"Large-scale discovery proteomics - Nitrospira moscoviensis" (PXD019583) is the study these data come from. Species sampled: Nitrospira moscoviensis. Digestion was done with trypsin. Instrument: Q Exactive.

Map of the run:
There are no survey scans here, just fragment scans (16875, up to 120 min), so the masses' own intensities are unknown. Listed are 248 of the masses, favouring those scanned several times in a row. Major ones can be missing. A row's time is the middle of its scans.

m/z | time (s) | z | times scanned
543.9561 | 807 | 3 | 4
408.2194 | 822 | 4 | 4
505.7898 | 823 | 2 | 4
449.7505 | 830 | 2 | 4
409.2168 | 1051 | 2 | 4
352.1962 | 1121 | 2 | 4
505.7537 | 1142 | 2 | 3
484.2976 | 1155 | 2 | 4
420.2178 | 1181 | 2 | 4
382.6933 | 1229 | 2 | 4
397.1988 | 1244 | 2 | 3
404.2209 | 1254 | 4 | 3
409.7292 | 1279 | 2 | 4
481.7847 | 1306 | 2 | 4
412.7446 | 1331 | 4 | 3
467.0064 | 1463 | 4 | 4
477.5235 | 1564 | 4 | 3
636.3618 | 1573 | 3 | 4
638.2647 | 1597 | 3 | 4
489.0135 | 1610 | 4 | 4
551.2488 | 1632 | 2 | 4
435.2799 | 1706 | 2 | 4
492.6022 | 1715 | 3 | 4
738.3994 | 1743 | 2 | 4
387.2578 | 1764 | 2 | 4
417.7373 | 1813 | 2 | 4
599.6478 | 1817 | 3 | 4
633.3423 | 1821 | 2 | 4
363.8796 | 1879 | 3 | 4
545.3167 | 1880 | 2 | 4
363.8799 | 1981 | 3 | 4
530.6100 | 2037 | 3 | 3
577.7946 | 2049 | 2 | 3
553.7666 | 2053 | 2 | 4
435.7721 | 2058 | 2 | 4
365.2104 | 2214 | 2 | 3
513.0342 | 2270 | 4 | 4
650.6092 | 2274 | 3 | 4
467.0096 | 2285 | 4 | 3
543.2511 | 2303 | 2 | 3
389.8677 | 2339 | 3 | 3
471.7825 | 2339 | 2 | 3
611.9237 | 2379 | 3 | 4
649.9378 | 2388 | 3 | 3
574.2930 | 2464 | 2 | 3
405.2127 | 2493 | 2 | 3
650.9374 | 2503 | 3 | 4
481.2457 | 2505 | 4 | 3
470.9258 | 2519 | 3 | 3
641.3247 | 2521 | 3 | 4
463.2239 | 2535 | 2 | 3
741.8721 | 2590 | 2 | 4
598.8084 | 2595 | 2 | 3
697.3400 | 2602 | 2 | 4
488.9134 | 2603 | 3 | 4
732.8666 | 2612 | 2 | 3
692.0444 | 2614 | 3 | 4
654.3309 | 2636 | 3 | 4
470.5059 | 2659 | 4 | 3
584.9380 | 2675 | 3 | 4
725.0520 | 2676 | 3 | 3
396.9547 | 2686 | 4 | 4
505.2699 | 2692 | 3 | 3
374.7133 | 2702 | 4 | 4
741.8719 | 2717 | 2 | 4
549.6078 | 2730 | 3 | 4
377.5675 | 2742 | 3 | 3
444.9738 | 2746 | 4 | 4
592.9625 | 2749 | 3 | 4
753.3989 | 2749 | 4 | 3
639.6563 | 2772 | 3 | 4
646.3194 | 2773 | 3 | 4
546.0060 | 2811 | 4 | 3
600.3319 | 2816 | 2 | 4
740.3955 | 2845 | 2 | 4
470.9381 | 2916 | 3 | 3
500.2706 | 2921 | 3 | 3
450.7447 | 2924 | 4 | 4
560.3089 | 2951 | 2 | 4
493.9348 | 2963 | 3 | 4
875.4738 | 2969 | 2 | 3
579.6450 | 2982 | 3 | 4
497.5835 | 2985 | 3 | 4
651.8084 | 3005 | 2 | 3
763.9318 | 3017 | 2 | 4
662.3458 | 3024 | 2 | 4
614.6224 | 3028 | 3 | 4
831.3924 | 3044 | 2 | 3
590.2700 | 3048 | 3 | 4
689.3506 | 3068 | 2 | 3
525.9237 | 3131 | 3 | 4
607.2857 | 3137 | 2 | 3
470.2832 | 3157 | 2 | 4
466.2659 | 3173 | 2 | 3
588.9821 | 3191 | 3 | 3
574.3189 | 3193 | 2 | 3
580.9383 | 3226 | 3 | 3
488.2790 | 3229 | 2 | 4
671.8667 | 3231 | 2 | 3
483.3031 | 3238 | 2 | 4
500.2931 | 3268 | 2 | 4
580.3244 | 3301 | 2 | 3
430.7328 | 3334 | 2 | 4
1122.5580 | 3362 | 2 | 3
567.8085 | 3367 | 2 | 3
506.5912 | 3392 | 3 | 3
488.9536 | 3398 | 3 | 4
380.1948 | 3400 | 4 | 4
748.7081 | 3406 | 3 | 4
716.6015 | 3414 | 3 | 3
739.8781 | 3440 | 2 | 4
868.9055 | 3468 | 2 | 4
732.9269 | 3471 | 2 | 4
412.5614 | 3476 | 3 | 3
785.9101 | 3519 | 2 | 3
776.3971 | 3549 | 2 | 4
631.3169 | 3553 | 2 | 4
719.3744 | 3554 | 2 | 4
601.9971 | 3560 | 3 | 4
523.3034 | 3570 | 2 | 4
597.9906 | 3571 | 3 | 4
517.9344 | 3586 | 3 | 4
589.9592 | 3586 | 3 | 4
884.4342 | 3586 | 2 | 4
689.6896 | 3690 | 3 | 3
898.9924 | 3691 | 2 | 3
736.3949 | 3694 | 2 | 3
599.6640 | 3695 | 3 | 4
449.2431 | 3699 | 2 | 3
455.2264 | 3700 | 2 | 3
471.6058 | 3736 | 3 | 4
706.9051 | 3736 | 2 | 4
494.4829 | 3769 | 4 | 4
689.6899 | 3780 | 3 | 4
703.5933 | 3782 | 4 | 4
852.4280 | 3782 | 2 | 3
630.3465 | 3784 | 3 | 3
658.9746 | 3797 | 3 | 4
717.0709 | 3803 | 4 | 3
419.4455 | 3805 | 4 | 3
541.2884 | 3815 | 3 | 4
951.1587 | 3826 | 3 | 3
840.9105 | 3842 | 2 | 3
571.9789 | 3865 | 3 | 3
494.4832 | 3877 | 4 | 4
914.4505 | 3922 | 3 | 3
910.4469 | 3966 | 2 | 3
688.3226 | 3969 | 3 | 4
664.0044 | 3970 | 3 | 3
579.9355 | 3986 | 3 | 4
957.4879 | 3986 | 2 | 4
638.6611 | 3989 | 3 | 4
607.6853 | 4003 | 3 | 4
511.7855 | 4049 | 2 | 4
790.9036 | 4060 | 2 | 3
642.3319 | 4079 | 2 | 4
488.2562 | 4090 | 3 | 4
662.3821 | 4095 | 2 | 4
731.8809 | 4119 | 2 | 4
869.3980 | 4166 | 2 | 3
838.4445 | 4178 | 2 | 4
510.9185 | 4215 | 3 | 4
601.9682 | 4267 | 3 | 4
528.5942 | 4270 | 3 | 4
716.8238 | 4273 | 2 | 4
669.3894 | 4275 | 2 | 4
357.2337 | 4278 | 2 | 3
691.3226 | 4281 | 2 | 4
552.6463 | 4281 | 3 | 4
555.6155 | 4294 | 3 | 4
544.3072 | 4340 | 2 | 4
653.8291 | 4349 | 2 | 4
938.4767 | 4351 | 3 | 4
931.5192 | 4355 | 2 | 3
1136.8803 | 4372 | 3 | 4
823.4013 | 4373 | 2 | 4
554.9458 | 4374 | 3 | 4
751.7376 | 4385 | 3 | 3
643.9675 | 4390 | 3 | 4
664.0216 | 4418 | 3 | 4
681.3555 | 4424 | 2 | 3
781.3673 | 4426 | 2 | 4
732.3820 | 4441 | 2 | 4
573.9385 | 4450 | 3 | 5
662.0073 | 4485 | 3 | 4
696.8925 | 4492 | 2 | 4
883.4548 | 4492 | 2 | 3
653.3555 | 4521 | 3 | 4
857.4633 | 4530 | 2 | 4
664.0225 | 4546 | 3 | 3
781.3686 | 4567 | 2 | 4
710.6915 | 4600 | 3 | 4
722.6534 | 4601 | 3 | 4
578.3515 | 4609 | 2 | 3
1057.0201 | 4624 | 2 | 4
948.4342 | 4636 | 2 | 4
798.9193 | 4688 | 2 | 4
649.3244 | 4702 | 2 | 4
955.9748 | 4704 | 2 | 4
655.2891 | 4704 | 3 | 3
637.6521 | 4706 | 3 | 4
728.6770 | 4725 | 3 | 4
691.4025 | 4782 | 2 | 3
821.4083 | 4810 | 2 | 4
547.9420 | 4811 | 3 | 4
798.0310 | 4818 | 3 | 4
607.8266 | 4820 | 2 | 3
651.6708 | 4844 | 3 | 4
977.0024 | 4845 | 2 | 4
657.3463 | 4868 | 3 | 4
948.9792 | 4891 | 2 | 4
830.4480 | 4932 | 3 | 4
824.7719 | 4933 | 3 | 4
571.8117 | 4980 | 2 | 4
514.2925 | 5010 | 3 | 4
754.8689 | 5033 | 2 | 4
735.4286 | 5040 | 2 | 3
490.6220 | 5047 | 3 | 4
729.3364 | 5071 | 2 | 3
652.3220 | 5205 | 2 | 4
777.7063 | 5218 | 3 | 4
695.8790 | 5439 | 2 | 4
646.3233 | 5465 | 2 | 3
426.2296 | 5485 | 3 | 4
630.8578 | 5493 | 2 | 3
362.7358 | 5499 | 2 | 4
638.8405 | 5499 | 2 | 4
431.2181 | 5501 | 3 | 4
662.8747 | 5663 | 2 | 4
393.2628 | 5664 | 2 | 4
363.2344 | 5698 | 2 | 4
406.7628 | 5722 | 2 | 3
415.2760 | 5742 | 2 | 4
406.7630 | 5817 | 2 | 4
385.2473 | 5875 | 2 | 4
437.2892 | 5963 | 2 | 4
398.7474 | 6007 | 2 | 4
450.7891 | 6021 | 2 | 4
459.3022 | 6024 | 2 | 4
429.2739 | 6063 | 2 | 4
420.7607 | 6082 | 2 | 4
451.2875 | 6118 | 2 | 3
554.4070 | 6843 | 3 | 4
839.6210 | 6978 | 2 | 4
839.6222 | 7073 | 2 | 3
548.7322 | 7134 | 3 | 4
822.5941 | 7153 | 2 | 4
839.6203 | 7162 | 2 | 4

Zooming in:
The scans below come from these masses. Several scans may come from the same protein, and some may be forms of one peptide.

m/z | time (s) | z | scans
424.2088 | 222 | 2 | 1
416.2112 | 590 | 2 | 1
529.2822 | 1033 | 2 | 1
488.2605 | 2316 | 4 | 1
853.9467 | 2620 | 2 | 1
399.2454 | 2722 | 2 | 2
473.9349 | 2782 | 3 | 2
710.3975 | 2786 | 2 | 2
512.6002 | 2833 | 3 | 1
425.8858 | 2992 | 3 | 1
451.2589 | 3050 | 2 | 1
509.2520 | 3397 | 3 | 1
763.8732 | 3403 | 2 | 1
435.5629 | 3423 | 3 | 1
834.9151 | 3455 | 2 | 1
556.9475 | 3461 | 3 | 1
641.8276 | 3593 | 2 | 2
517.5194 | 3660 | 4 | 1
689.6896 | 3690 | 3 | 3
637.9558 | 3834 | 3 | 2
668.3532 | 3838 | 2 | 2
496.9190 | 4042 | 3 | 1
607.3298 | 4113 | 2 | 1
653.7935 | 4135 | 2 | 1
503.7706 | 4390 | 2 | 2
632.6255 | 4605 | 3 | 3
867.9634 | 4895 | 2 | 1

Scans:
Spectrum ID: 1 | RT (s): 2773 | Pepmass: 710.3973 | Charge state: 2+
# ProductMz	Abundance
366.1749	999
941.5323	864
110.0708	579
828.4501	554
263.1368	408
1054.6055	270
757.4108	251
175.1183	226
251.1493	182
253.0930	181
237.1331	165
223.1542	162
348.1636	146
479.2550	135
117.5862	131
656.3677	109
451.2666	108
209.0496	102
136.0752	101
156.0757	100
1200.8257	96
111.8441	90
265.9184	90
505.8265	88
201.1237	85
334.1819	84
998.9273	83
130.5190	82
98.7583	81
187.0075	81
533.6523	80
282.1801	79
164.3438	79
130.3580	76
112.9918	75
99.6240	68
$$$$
Annotated peaks:
imm. H: 110.07
y1: 175.12
a2: 201.12
int HI-CO: 223.15
int HI: 251.15
int DH: 253.09
int APL: 282.18
b3-H2O: 348.16
b3: 366.17
b4: 479.26
y6: 656.37
y7: 757.41
y8: 828.45
y9: 941.53
y10: 1054.61
Call: IDHILATAPLAER (0.99)

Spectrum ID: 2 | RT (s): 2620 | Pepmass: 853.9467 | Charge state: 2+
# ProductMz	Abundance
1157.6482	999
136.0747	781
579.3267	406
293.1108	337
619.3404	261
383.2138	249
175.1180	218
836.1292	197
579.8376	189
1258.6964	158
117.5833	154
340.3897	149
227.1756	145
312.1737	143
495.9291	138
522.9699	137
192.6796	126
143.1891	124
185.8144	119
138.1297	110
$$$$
Annotated peaks:
imm. Y: 136.07
y1: 175.12
int IL: 227.18
int YE: 293.11
y2: 312.17
y3: 383.21
y11++: 579.33
y5: 619.34
y11: 1157.65
y12: 1258.70
Call: GVYETPGGTILHVAHR (0.90)

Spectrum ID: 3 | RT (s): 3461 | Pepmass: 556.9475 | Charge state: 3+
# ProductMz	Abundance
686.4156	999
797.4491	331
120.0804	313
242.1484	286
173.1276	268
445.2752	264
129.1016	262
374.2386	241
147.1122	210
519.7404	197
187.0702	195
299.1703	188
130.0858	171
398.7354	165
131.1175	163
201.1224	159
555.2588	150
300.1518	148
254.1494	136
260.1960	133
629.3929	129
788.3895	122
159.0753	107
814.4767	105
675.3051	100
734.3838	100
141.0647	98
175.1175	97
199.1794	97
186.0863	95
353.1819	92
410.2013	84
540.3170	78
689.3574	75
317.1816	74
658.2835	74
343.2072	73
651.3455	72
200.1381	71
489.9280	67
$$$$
Annotated peaks:
imm. F: 120.08
y6-NH3: 658.28
y6: 675.31
b6: 734.38
y7: 788.39
Call: KYNLQSFIVRDDNG (0.60)
Probably mixed in: ADLQGALANLK (2+), giving y1 147.11, b2 187.07, y2 260.20, y3 374.24, y4 445.28, y7 686.42, y8 814.48

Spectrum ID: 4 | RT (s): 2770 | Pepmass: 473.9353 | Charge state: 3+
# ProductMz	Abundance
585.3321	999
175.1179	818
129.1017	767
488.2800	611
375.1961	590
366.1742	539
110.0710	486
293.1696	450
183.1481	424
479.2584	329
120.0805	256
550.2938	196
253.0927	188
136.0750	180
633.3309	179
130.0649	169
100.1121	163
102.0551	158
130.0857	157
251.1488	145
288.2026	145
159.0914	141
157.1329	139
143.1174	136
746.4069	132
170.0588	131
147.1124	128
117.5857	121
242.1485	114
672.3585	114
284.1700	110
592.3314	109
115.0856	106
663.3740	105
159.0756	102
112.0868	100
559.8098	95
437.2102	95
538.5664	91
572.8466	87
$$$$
Same neutral mass as scan 1, in a different charge state and at about the same time. Recurring here: that scan's b3, b4 and y1.
Annotated peaks:
imm. E: 102.06
imm. H: 110.07
imm. R-NH3: 112.09
y1: 175.12
int HI: 251.15
int DH: 253.09
y5++: 293.17
b3: 366.17
y3: 375.20
b4: 479.26
y4: 488.28
y5: 585.33
b6: 663.37
Call: IDHILATAPLAER (0.99)

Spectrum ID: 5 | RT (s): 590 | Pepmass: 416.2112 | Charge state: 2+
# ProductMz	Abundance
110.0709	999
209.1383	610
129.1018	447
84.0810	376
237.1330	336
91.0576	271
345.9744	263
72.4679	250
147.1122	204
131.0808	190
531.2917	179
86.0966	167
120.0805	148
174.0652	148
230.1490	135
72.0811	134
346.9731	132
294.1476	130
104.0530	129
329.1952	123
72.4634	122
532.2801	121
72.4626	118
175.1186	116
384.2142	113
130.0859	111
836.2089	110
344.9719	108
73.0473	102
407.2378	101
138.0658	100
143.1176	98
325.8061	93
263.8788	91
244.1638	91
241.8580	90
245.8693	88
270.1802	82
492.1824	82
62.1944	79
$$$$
Annotated peaks:
imm. V: 72.08
imm. K-NH3: 84.08
imm. L/I: 86.10
imm. M: 104.05
imm. H: 110.07
y1-H2O: 129.10
y1-NH3: 130.09
y1: 147.11
a2: 209.14
y2-CH4SO: 230.15
b2: 237.13
int VGL: 270.18
y2: 294.15
parent-CH4SO++: 384.21
b4: 407.24
y5-CH4SO: 531.29
Call: HVGLMM(+15.99)K (0.95)

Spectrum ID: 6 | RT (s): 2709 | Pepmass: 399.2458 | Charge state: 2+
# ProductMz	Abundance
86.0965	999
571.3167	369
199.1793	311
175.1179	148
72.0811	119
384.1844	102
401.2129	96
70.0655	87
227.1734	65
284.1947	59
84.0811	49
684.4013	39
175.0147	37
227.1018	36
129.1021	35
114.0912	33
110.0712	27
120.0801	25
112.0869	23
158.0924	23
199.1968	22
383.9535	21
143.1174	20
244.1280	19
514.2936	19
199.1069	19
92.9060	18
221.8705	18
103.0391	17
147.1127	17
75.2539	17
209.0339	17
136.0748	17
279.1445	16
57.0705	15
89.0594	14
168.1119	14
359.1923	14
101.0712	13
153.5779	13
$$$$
Annotated peaks:
imm. P: 70.07
imm. L/I: 86.10
imm. R-NH3: 112.09
y1-NH3: 158.09
y1: 175.12
int PE-CO: 199.11
a2: 199.18
int PE: 227.10
b2: 227.17
b3: 284.19
y3-NH3: 384.18
y3: 401.21
y4: 514.29
y5: 571.32
y6: 684.40
Call: LLGLPER (0.60) / ILGIPER (0.40)
Mass alone cannot separate the I and L versions.

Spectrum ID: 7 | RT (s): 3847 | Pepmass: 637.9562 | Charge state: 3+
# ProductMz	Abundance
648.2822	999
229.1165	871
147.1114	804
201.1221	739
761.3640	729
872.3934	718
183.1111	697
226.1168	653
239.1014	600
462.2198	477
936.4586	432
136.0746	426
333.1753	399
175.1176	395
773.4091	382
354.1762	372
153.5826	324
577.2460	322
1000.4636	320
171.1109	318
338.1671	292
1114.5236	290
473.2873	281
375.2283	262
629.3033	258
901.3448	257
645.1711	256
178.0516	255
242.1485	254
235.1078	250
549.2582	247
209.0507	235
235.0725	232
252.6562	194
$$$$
Annotated peaks:
y1: 147.11
a2: 201.12
int PQ: 226.12
b2: 229.12
int SM(+15.99): 235.07
int FS: 235.11
int QL: 242.15
y3: 333.18
int PQQ: 354.18
y4: 462.22
y10-NH3++: 549.26
y5: 577.25
y6: 648.28
y7: 761.36
y8-NH3: 872.39
y9-NH3: 1000.46
y10: 1114.52
Call: LDFSSM(+15.99)TPQQLADEGEK (0.99)

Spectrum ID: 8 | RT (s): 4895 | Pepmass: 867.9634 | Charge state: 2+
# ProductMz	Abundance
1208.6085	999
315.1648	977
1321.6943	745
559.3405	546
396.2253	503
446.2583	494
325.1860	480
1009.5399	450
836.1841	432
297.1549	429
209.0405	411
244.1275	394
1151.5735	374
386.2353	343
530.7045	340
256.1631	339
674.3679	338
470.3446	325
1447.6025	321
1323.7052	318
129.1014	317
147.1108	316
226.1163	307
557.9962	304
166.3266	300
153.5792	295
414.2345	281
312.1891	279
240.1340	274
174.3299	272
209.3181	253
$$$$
Annotated peaks:
y1-H2O: 129.10
y1: 147.11
int SVG-H2O: 226.12
b3-H2O: 240.13
int SVG: 244.13
int VGV: 256.16
b4-H2O: 297.15
b4: 315.16
a5: 386.24
b5-H2O: 396.23
b5: 414.23
y4: 446.26
y5: 559.34
y6: 674.37
y11: 1151.57
y12: 1208.61
y13: 1321.69
Call: ASVGVIGGSGLYDIEGLK (0.90)

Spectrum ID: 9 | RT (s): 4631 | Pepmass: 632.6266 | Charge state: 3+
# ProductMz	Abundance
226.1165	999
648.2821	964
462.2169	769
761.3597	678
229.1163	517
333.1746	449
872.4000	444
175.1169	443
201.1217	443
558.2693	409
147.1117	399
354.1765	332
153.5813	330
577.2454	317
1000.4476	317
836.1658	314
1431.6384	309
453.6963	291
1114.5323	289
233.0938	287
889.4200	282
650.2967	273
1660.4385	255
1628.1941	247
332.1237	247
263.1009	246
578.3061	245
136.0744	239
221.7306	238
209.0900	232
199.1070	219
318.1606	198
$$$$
Against scan 7, the neutral mass is about 15.99 Da lighter. Shared peaks include that scan's b2, y1, y3, y4, y5, y6, y7 and y10.
Annotated peaks:
y1: 147.11
int TP: 199.11
a2: 201.12
int PQ: 226.12
b2: 229.12
int MT: 233.09
int DF: 263.10
y3: 333.17
int PQQ: 354.18
y4: 462.22
y5: 577.25
y6: 648.28
y7: 761.36
y8-NH3: 872.40
y8: 889.42
y9-NH3: 1000.45
y10: 1114.53
Call: LDFSSMTPQQLADEGEK (0.99)

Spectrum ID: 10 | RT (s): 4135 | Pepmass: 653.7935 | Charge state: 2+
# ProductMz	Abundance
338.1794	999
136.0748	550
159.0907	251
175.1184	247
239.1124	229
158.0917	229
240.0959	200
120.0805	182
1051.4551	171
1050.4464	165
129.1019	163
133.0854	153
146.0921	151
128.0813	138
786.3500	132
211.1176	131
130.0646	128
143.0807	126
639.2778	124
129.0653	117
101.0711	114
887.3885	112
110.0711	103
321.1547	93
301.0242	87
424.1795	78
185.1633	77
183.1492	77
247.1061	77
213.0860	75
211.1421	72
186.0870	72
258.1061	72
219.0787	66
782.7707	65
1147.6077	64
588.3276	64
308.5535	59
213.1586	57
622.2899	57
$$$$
Annotated peaks:
a1: 101.07
imm. F: 120.08
imm. Y: 136.07
y1-NH3: 158.09
imm. W: 159.09
y1: 175.12
b2-H2O: 239.11
b2-NH3: 240.10
y2-NH3: 321.15
y2: 338.18
y4: 639.28
y5: 786.35
y6: 887.39
y7: 1050.45
y7 isotope: 1051.46
Call: QQYTFWDYR (0.99)

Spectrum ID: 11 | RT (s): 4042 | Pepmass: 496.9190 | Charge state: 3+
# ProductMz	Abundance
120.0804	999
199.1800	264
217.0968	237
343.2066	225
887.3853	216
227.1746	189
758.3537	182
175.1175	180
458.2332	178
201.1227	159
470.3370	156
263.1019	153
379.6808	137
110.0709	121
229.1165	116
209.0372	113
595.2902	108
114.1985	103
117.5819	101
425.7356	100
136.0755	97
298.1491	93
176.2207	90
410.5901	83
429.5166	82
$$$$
Annotated peaks:
imm. H: 110.07
imm. F: 120.08
imm. Y: 136.08
y1: 175.12
int LL-CO: 199.18
int DL-CO: 201.12
int LL: 227.17
int DL: 229.12
b2: 263.10
y5++: 298.15
y3: 343.21
y6++: 379.68
y4: 458.23
y5: 595.29
y6: 758.35
Call: FDLLLEYHDAPR (0.99)

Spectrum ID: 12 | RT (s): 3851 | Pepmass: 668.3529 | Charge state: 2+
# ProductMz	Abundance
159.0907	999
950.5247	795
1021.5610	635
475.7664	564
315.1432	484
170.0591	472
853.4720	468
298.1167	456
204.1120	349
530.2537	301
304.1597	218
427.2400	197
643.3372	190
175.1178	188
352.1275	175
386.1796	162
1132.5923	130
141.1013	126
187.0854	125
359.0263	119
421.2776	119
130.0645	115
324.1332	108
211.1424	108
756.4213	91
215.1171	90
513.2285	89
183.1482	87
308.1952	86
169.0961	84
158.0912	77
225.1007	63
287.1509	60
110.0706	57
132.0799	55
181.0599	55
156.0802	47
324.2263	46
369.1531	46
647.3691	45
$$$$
Annotated peaks:
int AP-CO: 141.10
y1-NH3: 158.09
imm. W: 159.09
int AP: 169.10
y1: 175.12
int PI-CO: 183.15
int PI: 211.14
a2: 287.15
b2-NH3: 298.12
y2: 304.16
int PPI: 308.20
b2: 315.14
int PIL: 324.23
b3-NH3: 369.15
b3: 386.18
int PPIL: 421.28
y7++: 427.24
y8++: 475.77
y4-NH3: 513.23
y4: 530.25
y5: 643.34
int PPILPE: 647.37
y6: 756.42
y7: 853.47
y8: 950.52
y9: 1021.56
y10-NH3: 1132.59
Call: WQAPPILPEER (0.99)

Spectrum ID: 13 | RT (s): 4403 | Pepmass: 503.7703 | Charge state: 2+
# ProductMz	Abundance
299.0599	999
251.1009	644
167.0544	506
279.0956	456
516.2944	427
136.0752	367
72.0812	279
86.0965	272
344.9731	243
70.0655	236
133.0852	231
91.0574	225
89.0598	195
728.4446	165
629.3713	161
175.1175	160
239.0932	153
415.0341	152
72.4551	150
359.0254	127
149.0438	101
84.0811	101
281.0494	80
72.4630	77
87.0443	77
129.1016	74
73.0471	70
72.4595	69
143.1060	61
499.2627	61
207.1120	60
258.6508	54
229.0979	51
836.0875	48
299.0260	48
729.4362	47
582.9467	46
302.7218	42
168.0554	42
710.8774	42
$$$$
Annotated peaks:
imm. P: 70.07
imm. V: 72.08
imm. L/I: 86.10
imm. Y: 136.08
y1: 175.12
int PM: 229.10
a2: 251.10
y4++: 258.65
b2: 279.10
y4-NH3: 499.26
y4: 516.29
y5: 629.37
y6: 728.44
Call: DYVLPMLR (0.98)

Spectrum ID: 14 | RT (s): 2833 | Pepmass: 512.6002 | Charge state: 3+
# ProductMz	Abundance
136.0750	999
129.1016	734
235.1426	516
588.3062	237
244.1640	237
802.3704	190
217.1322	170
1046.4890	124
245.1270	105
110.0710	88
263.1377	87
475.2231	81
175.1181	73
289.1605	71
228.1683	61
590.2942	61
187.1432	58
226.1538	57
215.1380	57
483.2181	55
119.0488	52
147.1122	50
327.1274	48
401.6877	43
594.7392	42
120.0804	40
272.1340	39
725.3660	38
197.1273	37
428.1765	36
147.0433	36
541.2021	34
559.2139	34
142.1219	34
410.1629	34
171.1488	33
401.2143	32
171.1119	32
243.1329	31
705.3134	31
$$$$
Annotated peaks:
imm. F: 120.08
y1-H2O: 129.10
imm. Y: 136.08
y1: 147.11
y2-H2O: 226.15
int VK: 228.17
a2: 235.14
y2: 244.16
b2-H2O: 245.13
b2: 263.14
int PDN: 327.13
y7++: 401.69
int PDNT: 428.18
y8++: 475.22
int PDNTM: 559.21
y5: 590.29
y6: 705.31
y7: 802.37
y9: 1046.49
Call: YVVKPFPDNTMPK (0.99)

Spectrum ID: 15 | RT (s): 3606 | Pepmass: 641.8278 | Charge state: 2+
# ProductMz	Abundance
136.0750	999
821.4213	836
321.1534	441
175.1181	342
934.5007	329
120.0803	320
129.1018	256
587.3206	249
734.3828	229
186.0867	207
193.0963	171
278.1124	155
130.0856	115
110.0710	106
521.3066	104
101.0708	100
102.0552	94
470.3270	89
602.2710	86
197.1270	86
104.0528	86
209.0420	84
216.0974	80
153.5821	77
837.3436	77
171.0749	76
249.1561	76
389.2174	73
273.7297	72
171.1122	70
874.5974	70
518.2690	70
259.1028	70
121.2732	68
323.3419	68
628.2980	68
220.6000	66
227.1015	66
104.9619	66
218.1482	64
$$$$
Annotated peaks:
a2: 101.07
imm. F: 120.08
imm. Y: 136.08
y1: 175.12
b3: 186.09
int GGY: 278.11
y5: 587.32
y6: 734.38
y7: 821.42
y8: 934.50
Call: AGGYLSFGNQLR (0.99)

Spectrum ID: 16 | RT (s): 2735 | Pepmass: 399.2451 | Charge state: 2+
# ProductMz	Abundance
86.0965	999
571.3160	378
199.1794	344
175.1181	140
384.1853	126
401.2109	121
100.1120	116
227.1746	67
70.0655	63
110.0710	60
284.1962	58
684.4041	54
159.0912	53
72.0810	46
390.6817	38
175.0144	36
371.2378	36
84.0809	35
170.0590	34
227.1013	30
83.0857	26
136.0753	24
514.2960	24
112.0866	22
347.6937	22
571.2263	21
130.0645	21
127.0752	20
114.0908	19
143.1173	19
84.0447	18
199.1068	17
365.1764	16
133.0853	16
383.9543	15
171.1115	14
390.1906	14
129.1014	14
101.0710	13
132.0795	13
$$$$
Annotated peaks:
imm. P: 70.07
imm. E-H2O: 84.04
imm. L/I: 86.10
imm. R-NH3: 112.09
int LG-CO: 143.12
int LG: 171.11
y1: 175.12
int PE-CO: 199.11
a2: 199.18
int PE: 227.10
b2: 227.17
b3: 284.20
y3-NH3: 384.19
y3: 401.21
y4: 514.30
y5: 571.32
y6: 684.40
Call: LLGLPER (0.60) / ILGIPER (0.40)
Mass alone cannot separate the I and L versions.

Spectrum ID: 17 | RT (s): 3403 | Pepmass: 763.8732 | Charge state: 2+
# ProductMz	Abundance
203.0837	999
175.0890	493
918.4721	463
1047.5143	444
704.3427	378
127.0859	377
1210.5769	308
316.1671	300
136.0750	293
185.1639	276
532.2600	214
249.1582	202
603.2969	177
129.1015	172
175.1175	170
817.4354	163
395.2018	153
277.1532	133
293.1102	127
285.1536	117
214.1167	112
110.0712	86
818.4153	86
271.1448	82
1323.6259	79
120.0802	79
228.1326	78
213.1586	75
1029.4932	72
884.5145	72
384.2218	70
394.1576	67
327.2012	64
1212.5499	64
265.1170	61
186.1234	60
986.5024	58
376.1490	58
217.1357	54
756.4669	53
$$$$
Annotated peaks:
imm. H: 110.07
imm. Y: 136.08
a2: 175.09
y1: 175.12
b2: 203.08
int LY-CO: 249.16
int YE-CO: 265.12
int LY: 277.15
int YE: 293.11
b3: 316.17
int YET-H2O: 376.15
int YET: 394.16
y3: 395.20
y4: 532.26
y5: 603.30
y6: 704.34
y8: 918.47
y9: 1047.51
y10: 1210.58
Call: AMLYETLTAHGYR selected as M+1 (0.99)

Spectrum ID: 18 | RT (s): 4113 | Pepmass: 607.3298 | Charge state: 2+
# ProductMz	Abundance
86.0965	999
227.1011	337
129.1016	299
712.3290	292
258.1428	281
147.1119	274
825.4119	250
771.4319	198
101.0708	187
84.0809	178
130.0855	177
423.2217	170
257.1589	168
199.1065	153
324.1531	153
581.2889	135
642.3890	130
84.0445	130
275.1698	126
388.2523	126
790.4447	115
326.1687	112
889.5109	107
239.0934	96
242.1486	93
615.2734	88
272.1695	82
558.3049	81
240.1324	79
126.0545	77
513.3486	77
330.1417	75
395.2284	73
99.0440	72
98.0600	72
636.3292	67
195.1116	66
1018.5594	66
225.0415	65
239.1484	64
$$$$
Annotated peaks:
a1: 84.04
imm. K-NH3: 84.08
imm. L/I: 86.10
y1-H2O: 98.06
imm. Q: 101.07
y2: 272.17
b3: 330.14
y4: 513.35
y5: 642.39
y6: 771.43
Call: (-17.03)-QFALEELKRP (0.99)

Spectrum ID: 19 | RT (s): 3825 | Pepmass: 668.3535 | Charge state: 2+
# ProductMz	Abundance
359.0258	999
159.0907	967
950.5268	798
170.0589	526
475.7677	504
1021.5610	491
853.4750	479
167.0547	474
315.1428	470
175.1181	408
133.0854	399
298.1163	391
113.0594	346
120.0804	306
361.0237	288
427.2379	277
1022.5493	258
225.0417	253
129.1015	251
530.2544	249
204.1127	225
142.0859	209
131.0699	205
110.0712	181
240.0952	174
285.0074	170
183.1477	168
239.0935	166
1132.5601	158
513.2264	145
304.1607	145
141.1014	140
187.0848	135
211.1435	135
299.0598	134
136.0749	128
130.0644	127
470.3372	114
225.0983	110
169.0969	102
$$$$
The same precursor as scan 12 and at about the same time. Shared peaks include scan 12's y1, y2, y4, y7, y7++, y8, y8++ and y9.
Annotated peaks:
int AP-CO: 141.10
imm. W: 159.09
int AP: 169.10
y1: 175.12
int PI-CO: 183.15
int PI: 211.14
b2-NH3: 298.12
y2: 304.16
b2: 315.14
y7++: 427.24
y8++: 475.77
y4-NH3: 513.23
y4: 530.25
y7: 853.48
y8: 950.53
y9: 1021.56
Call: WQAPPILPEER (0.99)

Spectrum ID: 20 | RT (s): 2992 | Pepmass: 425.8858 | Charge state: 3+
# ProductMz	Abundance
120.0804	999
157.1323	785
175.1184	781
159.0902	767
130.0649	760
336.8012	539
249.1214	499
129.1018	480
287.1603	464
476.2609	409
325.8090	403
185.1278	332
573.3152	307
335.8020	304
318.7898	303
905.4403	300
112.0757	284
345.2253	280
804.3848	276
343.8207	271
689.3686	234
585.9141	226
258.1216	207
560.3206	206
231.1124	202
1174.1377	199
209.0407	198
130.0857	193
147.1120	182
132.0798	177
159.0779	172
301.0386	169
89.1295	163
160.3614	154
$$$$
Annotated peaks:
a2: 157.13
imm. W: 159.09
y1: 175.12
b2: 185.13
y4: 560.32
y5: 689.37
y6: 804.38
y7: 905.44
Call: IAWTDEAWKR (0.99)

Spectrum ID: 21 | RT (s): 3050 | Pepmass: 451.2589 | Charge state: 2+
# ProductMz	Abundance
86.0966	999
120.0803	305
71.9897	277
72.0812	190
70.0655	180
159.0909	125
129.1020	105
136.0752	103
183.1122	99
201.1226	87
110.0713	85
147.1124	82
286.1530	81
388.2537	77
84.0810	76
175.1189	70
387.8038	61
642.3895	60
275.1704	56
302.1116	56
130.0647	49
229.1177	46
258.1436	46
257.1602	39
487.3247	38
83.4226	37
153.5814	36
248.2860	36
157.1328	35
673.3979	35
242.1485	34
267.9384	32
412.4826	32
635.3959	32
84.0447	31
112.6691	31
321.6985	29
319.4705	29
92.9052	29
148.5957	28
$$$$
Annotated peaks:
imm. V: 72.08
imm. Q-NH3: 84.04
imm. K-NH3: 84.08
imm. L/I: 86.10
y1-H2O: 129.10
y1: 147.11
imm. W: 159.09
a2: 201.12
b2: 229.12
int IQ: 242.15
y2-H2O: 257.16
y2-NH3: 258.14
y2: 275.17
int WV: 286.15
int DW: 302.11
y3: 388.25
y4: 487.32
y5: 673.40
Call: LDWVIQK (0.99)

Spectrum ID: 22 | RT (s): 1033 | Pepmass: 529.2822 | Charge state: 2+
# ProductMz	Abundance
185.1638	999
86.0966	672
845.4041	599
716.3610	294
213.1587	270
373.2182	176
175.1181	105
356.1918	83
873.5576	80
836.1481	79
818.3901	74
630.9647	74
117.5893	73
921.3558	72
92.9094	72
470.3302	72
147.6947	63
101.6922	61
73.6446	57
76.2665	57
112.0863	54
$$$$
Annotated peaks:
imm. L/I: 86.10
imm. R-NH3: 112.09
y1: 175.12
a2: 185.16
b2: 213.16
y3-NH3: 356.19
y3: 373.22
y7: 716.36
y8: 845.40
Call: LVEGTNAPTR (0.90)

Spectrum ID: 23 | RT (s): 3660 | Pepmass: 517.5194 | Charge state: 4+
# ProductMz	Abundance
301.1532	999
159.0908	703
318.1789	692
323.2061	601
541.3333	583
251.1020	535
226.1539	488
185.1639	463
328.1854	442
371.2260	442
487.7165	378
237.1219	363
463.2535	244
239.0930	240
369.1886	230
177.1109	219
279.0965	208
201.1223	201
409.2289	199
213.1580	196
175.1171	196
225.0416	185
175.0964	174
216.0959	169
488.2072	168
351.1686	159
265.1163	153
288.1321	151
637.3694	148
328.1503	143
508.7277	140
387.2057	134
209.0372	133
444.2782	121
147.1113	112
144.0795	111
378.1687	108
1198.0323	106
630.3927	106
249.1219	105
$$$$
Annotated peaks:
a2: 185.16
y2-H2O: 201.12
b2: 213.16
b3: 328.19
y4: 444.28
y5: 541.33
Call: IVDYLSQTYEGKEPPKIS (0.60)

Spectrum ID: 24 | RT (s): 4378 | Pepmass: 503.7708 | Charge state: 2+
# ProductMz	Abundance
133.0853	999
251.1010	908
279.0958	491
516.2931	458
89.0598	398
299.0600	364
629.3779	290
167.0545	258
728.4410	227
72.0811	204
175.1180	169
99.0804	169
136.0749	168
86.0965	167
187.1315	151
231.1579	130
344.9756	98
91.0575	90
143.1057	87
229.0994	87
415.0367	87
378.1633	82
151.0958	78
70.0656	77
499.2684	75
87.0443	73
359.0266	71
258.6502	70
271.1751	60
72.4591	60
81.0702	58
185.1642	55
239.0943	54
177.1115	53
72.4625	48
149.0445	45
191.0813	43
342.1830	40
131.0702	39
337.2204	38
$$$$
Same precursor as scan 13 and at about the same time. Recurring here: scan 13's b2, y1, y4, y4++, y5 and y6.
Annotated peaks:
imm. P: 70.07
imm. V: 72.08
imm. L/I: 86.10
imm. Y: 136.07
y1: 175.12
int PM: 229.10
a2: 251.10
y4++: 258.65
y2-NH3: 271.18
b2: 279.10
int LPM: 342.18
b3: 378.16
y4-NH3: 499.27
y4: 516.29
y5: 629.38
y6: 728.44
Call: DYVLPMLR (0.99)

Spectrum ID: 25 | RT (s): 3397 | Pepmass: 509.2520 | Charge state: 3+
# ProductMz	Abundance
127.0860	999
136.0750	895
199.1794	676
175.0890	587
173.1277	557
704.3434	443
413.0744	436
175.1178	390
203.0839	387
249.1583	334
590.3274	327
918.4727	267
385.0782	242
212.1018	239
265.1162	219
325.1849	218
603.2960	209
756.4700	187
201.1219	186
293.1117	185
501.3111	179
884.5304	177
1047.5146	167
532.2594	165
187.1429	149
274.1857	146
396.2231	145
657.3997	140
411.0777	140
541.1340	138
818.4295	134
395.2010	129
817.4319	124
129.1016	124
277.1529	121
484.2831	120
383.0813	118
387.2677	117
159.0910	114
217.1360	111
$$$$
Annotated peaks:
imm. Y: 136.08
a2: 175.09
y1: 175.12
b2: 203.08
y3: 395.20
y4: 532.26
y5: 603.30
y6: 704.34
y7: 817.43
y8: 918.47
y9: 1047.51
Call: AMLYETLTAHGYR (0.99)

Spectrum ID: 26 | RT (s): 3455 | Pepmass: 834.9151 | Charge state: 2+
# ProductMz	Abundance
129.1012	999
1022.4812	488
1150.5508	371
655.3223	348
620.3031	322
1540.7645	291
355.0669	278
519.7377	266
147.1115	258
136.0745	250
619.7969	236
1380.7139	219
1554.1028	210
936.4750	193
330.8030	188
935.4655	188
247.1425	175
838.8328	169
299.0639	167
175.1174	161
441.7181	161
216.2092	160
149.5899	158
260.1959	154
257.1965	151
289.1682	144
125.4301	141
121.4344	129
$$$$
Annotated peaks:
imm. Y: 136.07
y8: 935.47
y8 isotope: 936.48
y9: 1022.48
y10: 1150.55
y13: 1540.76
Call: KYNLQSFIVRDDNG (0.90)

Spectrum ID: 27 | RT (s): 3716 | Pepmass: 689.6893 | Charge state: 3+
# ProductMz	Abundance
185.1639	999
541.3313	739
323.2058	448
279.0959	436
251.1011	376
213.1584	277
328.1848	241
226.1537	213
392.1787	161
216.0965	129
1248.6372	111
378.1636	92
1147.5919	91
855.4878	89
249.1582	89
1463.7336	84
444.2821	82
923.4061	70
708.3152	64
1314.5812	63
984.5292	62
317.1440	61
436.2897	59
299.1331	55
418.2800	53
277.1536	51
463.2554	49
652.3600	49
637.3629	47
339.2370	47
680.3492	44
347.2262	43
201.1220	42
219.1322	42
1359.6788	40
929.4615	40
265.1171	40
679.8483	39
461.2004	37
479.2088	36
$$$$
Annotated peaks:
a2: 185.16
y2-H2O: 201.12
b2: 213.16
int SQ: 216.10
y2: 219.13
int PK: 226.15
int YL-CO: 249.16
int DY-CO: 251.10
int TY: 265.12
int YL: 277.15
int DY: 279.10
int SQT-H2O: 299.13
int SQT: 317.14
int PPK: 323.21
b3: 328.18
int PKI: 339.24
y3: 347.23
int VDY: 378.16
int DYL: 392.18
int PPKI: 436.29
y4: 444.28
int DYLS: 479.21
y5: 541.33
y6-H2O: 652.36
y12-H2O++: 679.85
y12-H2O++ isotope: 680.35
y8: 855.49
y9: 984.53
y10: 1147.59
y11: 1248.64
y12-NH3: 1359.68
y13: 1463.73
Call: IVDYLSQTYEGKEPPKIS (0.99)

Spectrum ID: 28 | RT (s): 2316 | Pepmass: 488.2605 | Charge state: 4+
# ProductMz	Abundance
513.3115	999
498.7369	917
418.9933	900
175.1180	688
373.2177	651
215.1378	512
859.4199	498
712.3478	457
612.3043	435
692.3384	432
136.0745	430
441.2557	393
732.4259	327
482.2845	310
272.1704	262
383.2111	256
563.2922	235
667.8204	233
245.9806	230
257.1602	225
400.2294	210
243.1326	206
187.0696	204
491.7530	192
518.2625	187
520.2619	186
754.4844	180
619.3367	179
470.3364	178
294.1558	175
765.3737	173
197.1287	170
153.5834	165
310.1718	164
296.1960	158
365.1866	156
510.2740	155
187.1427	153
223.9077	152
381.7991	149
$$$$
Compared with scan 2, this peptide measures about 243.13 Da heavier. Recurring here: that scan's y1, y3 and y5.
Annotated peaks:
imm. Y: 136.07
y1: 175.12
y5++: 310.17
y3: 383.21
b4: 400.23
y4: 482.28
b5: 563.29
y5: 619.34
b6: 692.34
y6: 732.43
Call: SRGVYETPGGTILHVAHR (0.90)

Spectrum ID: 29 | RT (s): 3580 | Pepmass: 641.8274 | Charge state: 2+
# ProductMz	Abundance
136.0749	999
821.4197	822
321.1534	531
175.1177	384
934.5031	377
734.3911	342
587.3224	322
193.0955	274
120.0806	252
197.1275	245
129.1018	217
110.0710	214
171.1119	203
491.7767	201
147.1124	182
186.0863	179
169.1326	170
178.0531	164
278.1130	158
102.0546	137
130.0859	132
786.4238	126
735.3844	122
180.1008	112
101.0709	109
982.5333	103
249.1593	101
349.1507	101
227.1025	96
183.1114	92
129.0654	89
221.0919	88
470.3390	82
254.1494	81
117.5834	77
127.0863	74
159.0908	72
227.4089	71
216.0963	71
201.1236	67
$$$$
The same precursor as scan 15 and at about the same time. The peaks in common include that scan's b3, y1, y5, y6, y7 and y8.
Annotated peaks:
a2: 101.07
imm. F: 120.08
b2: 129.07
imm. Y: 136.07
y1: 175.12
int LS-H2O: 183.11
b3: 186.09
int GY-CO: 193.10
int LS: 201.12
int GY: 221.09
int GGY: 278.11
a4: 321.15
b4: 349.15
y5: 587.32
y6: 734.39
y7: 821.42
y8: 934.50
Call: AGGYLSFGNQLR (0.99)

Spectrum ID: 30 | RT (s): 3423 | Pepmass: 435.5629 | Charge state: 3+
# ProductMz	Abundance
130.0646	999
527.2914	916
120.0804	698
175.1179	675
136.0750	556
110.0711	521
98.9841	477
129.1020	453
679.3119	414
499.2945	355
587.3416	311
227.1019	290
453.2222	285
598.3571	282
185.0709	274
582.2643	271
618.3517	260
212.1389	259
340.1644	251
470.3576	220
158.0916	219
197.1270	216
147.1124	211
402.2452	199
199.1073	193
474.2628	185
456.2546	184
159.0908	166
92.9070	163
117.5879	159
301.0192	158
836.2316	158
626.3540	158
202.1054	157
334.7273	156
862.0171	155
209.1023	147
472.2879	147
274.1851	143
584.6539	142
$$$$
Annotated peaks:
imm. F: 120.08
y1-NH3: 158.09
y1: 175.12
y5++: 340.16
y3: 453.22
b4: 456.25
a5: 499.29
b5: 527.29
y4: 582.26
b6: 626.35
y5: 679.31
Call: DRLAAVPEFMR (0.99)

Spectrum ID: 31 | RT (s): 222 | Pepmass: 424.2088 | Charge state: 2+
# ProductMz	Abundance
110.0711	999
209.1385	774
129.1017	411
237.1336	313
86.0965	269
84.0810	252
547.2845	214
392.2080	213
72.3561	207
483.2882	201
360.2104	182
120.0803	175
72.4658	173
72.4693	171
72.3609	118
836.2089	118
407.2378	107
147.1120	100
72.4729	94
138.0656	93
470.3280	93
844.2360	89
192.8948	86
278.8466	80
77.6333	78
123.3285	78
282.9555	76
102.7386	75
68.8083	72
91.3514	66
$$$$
Relative to scan 5, the neutral mass is about 16.00 Da heavier. The peaks in common include scan 5's b2, b4 and y1.
Annotated peaks:
imm. K-NH3: 84.08
imm. L/I: 86.10
imm. H: 110.07
y1-H2O: 129.10
y1: 147.11
a2: 209.14
b2: 237.13
b4: 407.24
Call: HVGLM(+15.99)M(+15.99)K (0.95)

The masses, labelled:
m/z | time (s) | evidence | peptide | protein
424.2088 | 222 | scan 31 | HVGLM(+15.99)M(+15.99)K | Uncharacterized protein (A0A0K2GGJ7)
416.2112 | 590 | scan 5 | HVGLMM(+15.99)K | Uncharacterized protein (A0A0K2GGJ7)
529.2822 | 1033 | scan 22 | LVEGTNAPTR | Putative dihem cytochrome c (A0A0K2GGR8)
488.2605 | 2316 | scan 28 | SRGVYETPGGTILHVAHR | argG
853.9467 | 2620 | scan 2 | GVYETPGGTILHVAHR | argG
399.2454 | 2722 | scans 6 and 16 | LLGLPER (I or L uncertain) | Putative dihem cytochrome c (A0A0K2GGR8)
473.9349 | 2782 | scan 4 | IDHILATAPLAER | xthA
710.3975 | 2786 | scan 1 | IDHILATAPLAER | xthA
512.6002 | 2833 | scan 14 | YVVKPFPDNTMPK | Putative dihem cytochrome c (A0A0K2GGR8)
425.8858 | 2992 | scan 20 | IAWTDEAWKR | Light-independent protochlorophyllide reductase subunit B-like C-terminal domain-containing protein (A0A0K2G763)
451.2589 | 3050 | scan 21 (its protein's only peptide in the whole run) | LDWVIQK | Ribosomal RNA small subunit methyltransferase E (A0A0K2GD58) (rests on one peptide)
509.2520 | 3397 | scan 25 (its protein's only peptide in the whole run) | AMLYETLTAHGYR | Response regulatory domain-containing protein (A0A0K2GH57) (rests on one peptide)
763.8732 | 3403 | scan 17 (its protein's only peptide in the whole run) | AMLYETLTAHGYR selected as M+1 | Response regulatory domain-containing protein (A0A0K2GH57) (rests on one peptide)
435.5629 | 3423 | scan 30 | DRLAAVPEFMR | Light-independent protochlorophyllide reductase subunit B-like C-terminal domain-containing protein (A0A0K2G763)
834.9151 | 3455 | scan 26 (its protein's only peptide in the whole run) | KYNLQSFIVRDDNG | rlpA (rests on one peptide)
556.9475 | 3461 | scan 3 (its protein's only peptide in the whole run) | KYNLQSFIVRDDNG (uncertain) | rlpA, if the peptide is right (rests on one peptide)
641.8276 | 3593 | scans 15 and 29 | AGGYLSFGNQLR | Uncharacterized protein (A0A0K2G9A6)
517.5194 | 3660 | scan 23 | IVDYLSQTYEGKEPPKIS (uncertain) | Putative dihem cytochrome c (A0A0K2GGR8), if the peptide is right
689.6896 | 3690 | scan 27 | IVDYLSQTYEGKEPPKIS | Putative dihem cytochrome c (A0A0K2GGR8)
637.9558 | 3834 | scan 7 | LDFSSM(+15.99)TPQQLADEGEK | Putative dihem cytochrome c (A0A0K2GGR8)
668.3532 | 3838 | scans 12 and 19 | WQAPPILPEER | Uncharacterized protein (A0A0K2GGJ7)
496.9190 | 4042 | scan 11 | FDLLLEYHDAPR | Uncharacterized protein (A0A0K2G9A6)
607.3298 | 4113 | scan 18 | (-17.03)-QFALEELKRP | Uncharacterized protein (A0A0K2GGJ7)
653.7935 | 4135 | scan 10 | QQYTFWDYR | xthA
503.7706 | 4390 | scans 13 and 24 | DYVLPMLR | argG
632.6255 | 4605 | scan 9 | LDFSSMTPQQLADEGEK | Putative dihem cytochrome c (A0A0K2GGR8)
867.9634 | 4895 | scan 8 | ASVGVIGGSGLYDIEGLK | mtnP

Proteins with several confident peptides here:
- Scans 1, 4 and 10: 2 peptides of Exodeoxyribonuclease III (xthA, A0A0K2GJN9). These scans cover residues 196-204 and 217-229 of its 257 residues.
- Scans 2, 13, 24 and 28: 3 peptides of Argininosuccinate synthase (argG, A0A0K2G8A9). These scans cover residues 74-81 and 272-289 of its 404 residues.
- Scans 5, 12, 18, 19 and 31: 3 peptides of Uncharacterized protein (NITMOv2_3355, A0A0K2GGJ7). These scans cover residues 99-109, 143-149 and 221-230 of its 230 residues.
- Scans 6, 7, 9, 14, 16, 22 and 27: 5 peptides of Putative dihem cytochrome c (NITMOv2_3642, A0A0K2GGR8). These scans cover residues 130-146, 184-190, 358-367, 394-406 and 420-437 of its 437 residues. Scan 23 may belong here too.
- Scans 11, 15 and 29: 2 peptides of Uncharacterized protein (NITMOv2_1002, A0A0K2G9A6). These scans cover residues 271-282 and 289-300 of its 526 residues.
- Scans 20 and 30: 2 peptides of Light-independent protochlorophyllide reductase subunit B-like C-terminal domain-containing protein (NITMOv2_0362, A0A0K2G763). These scans cover residues 93-103 and 205-214 of its 333 residues.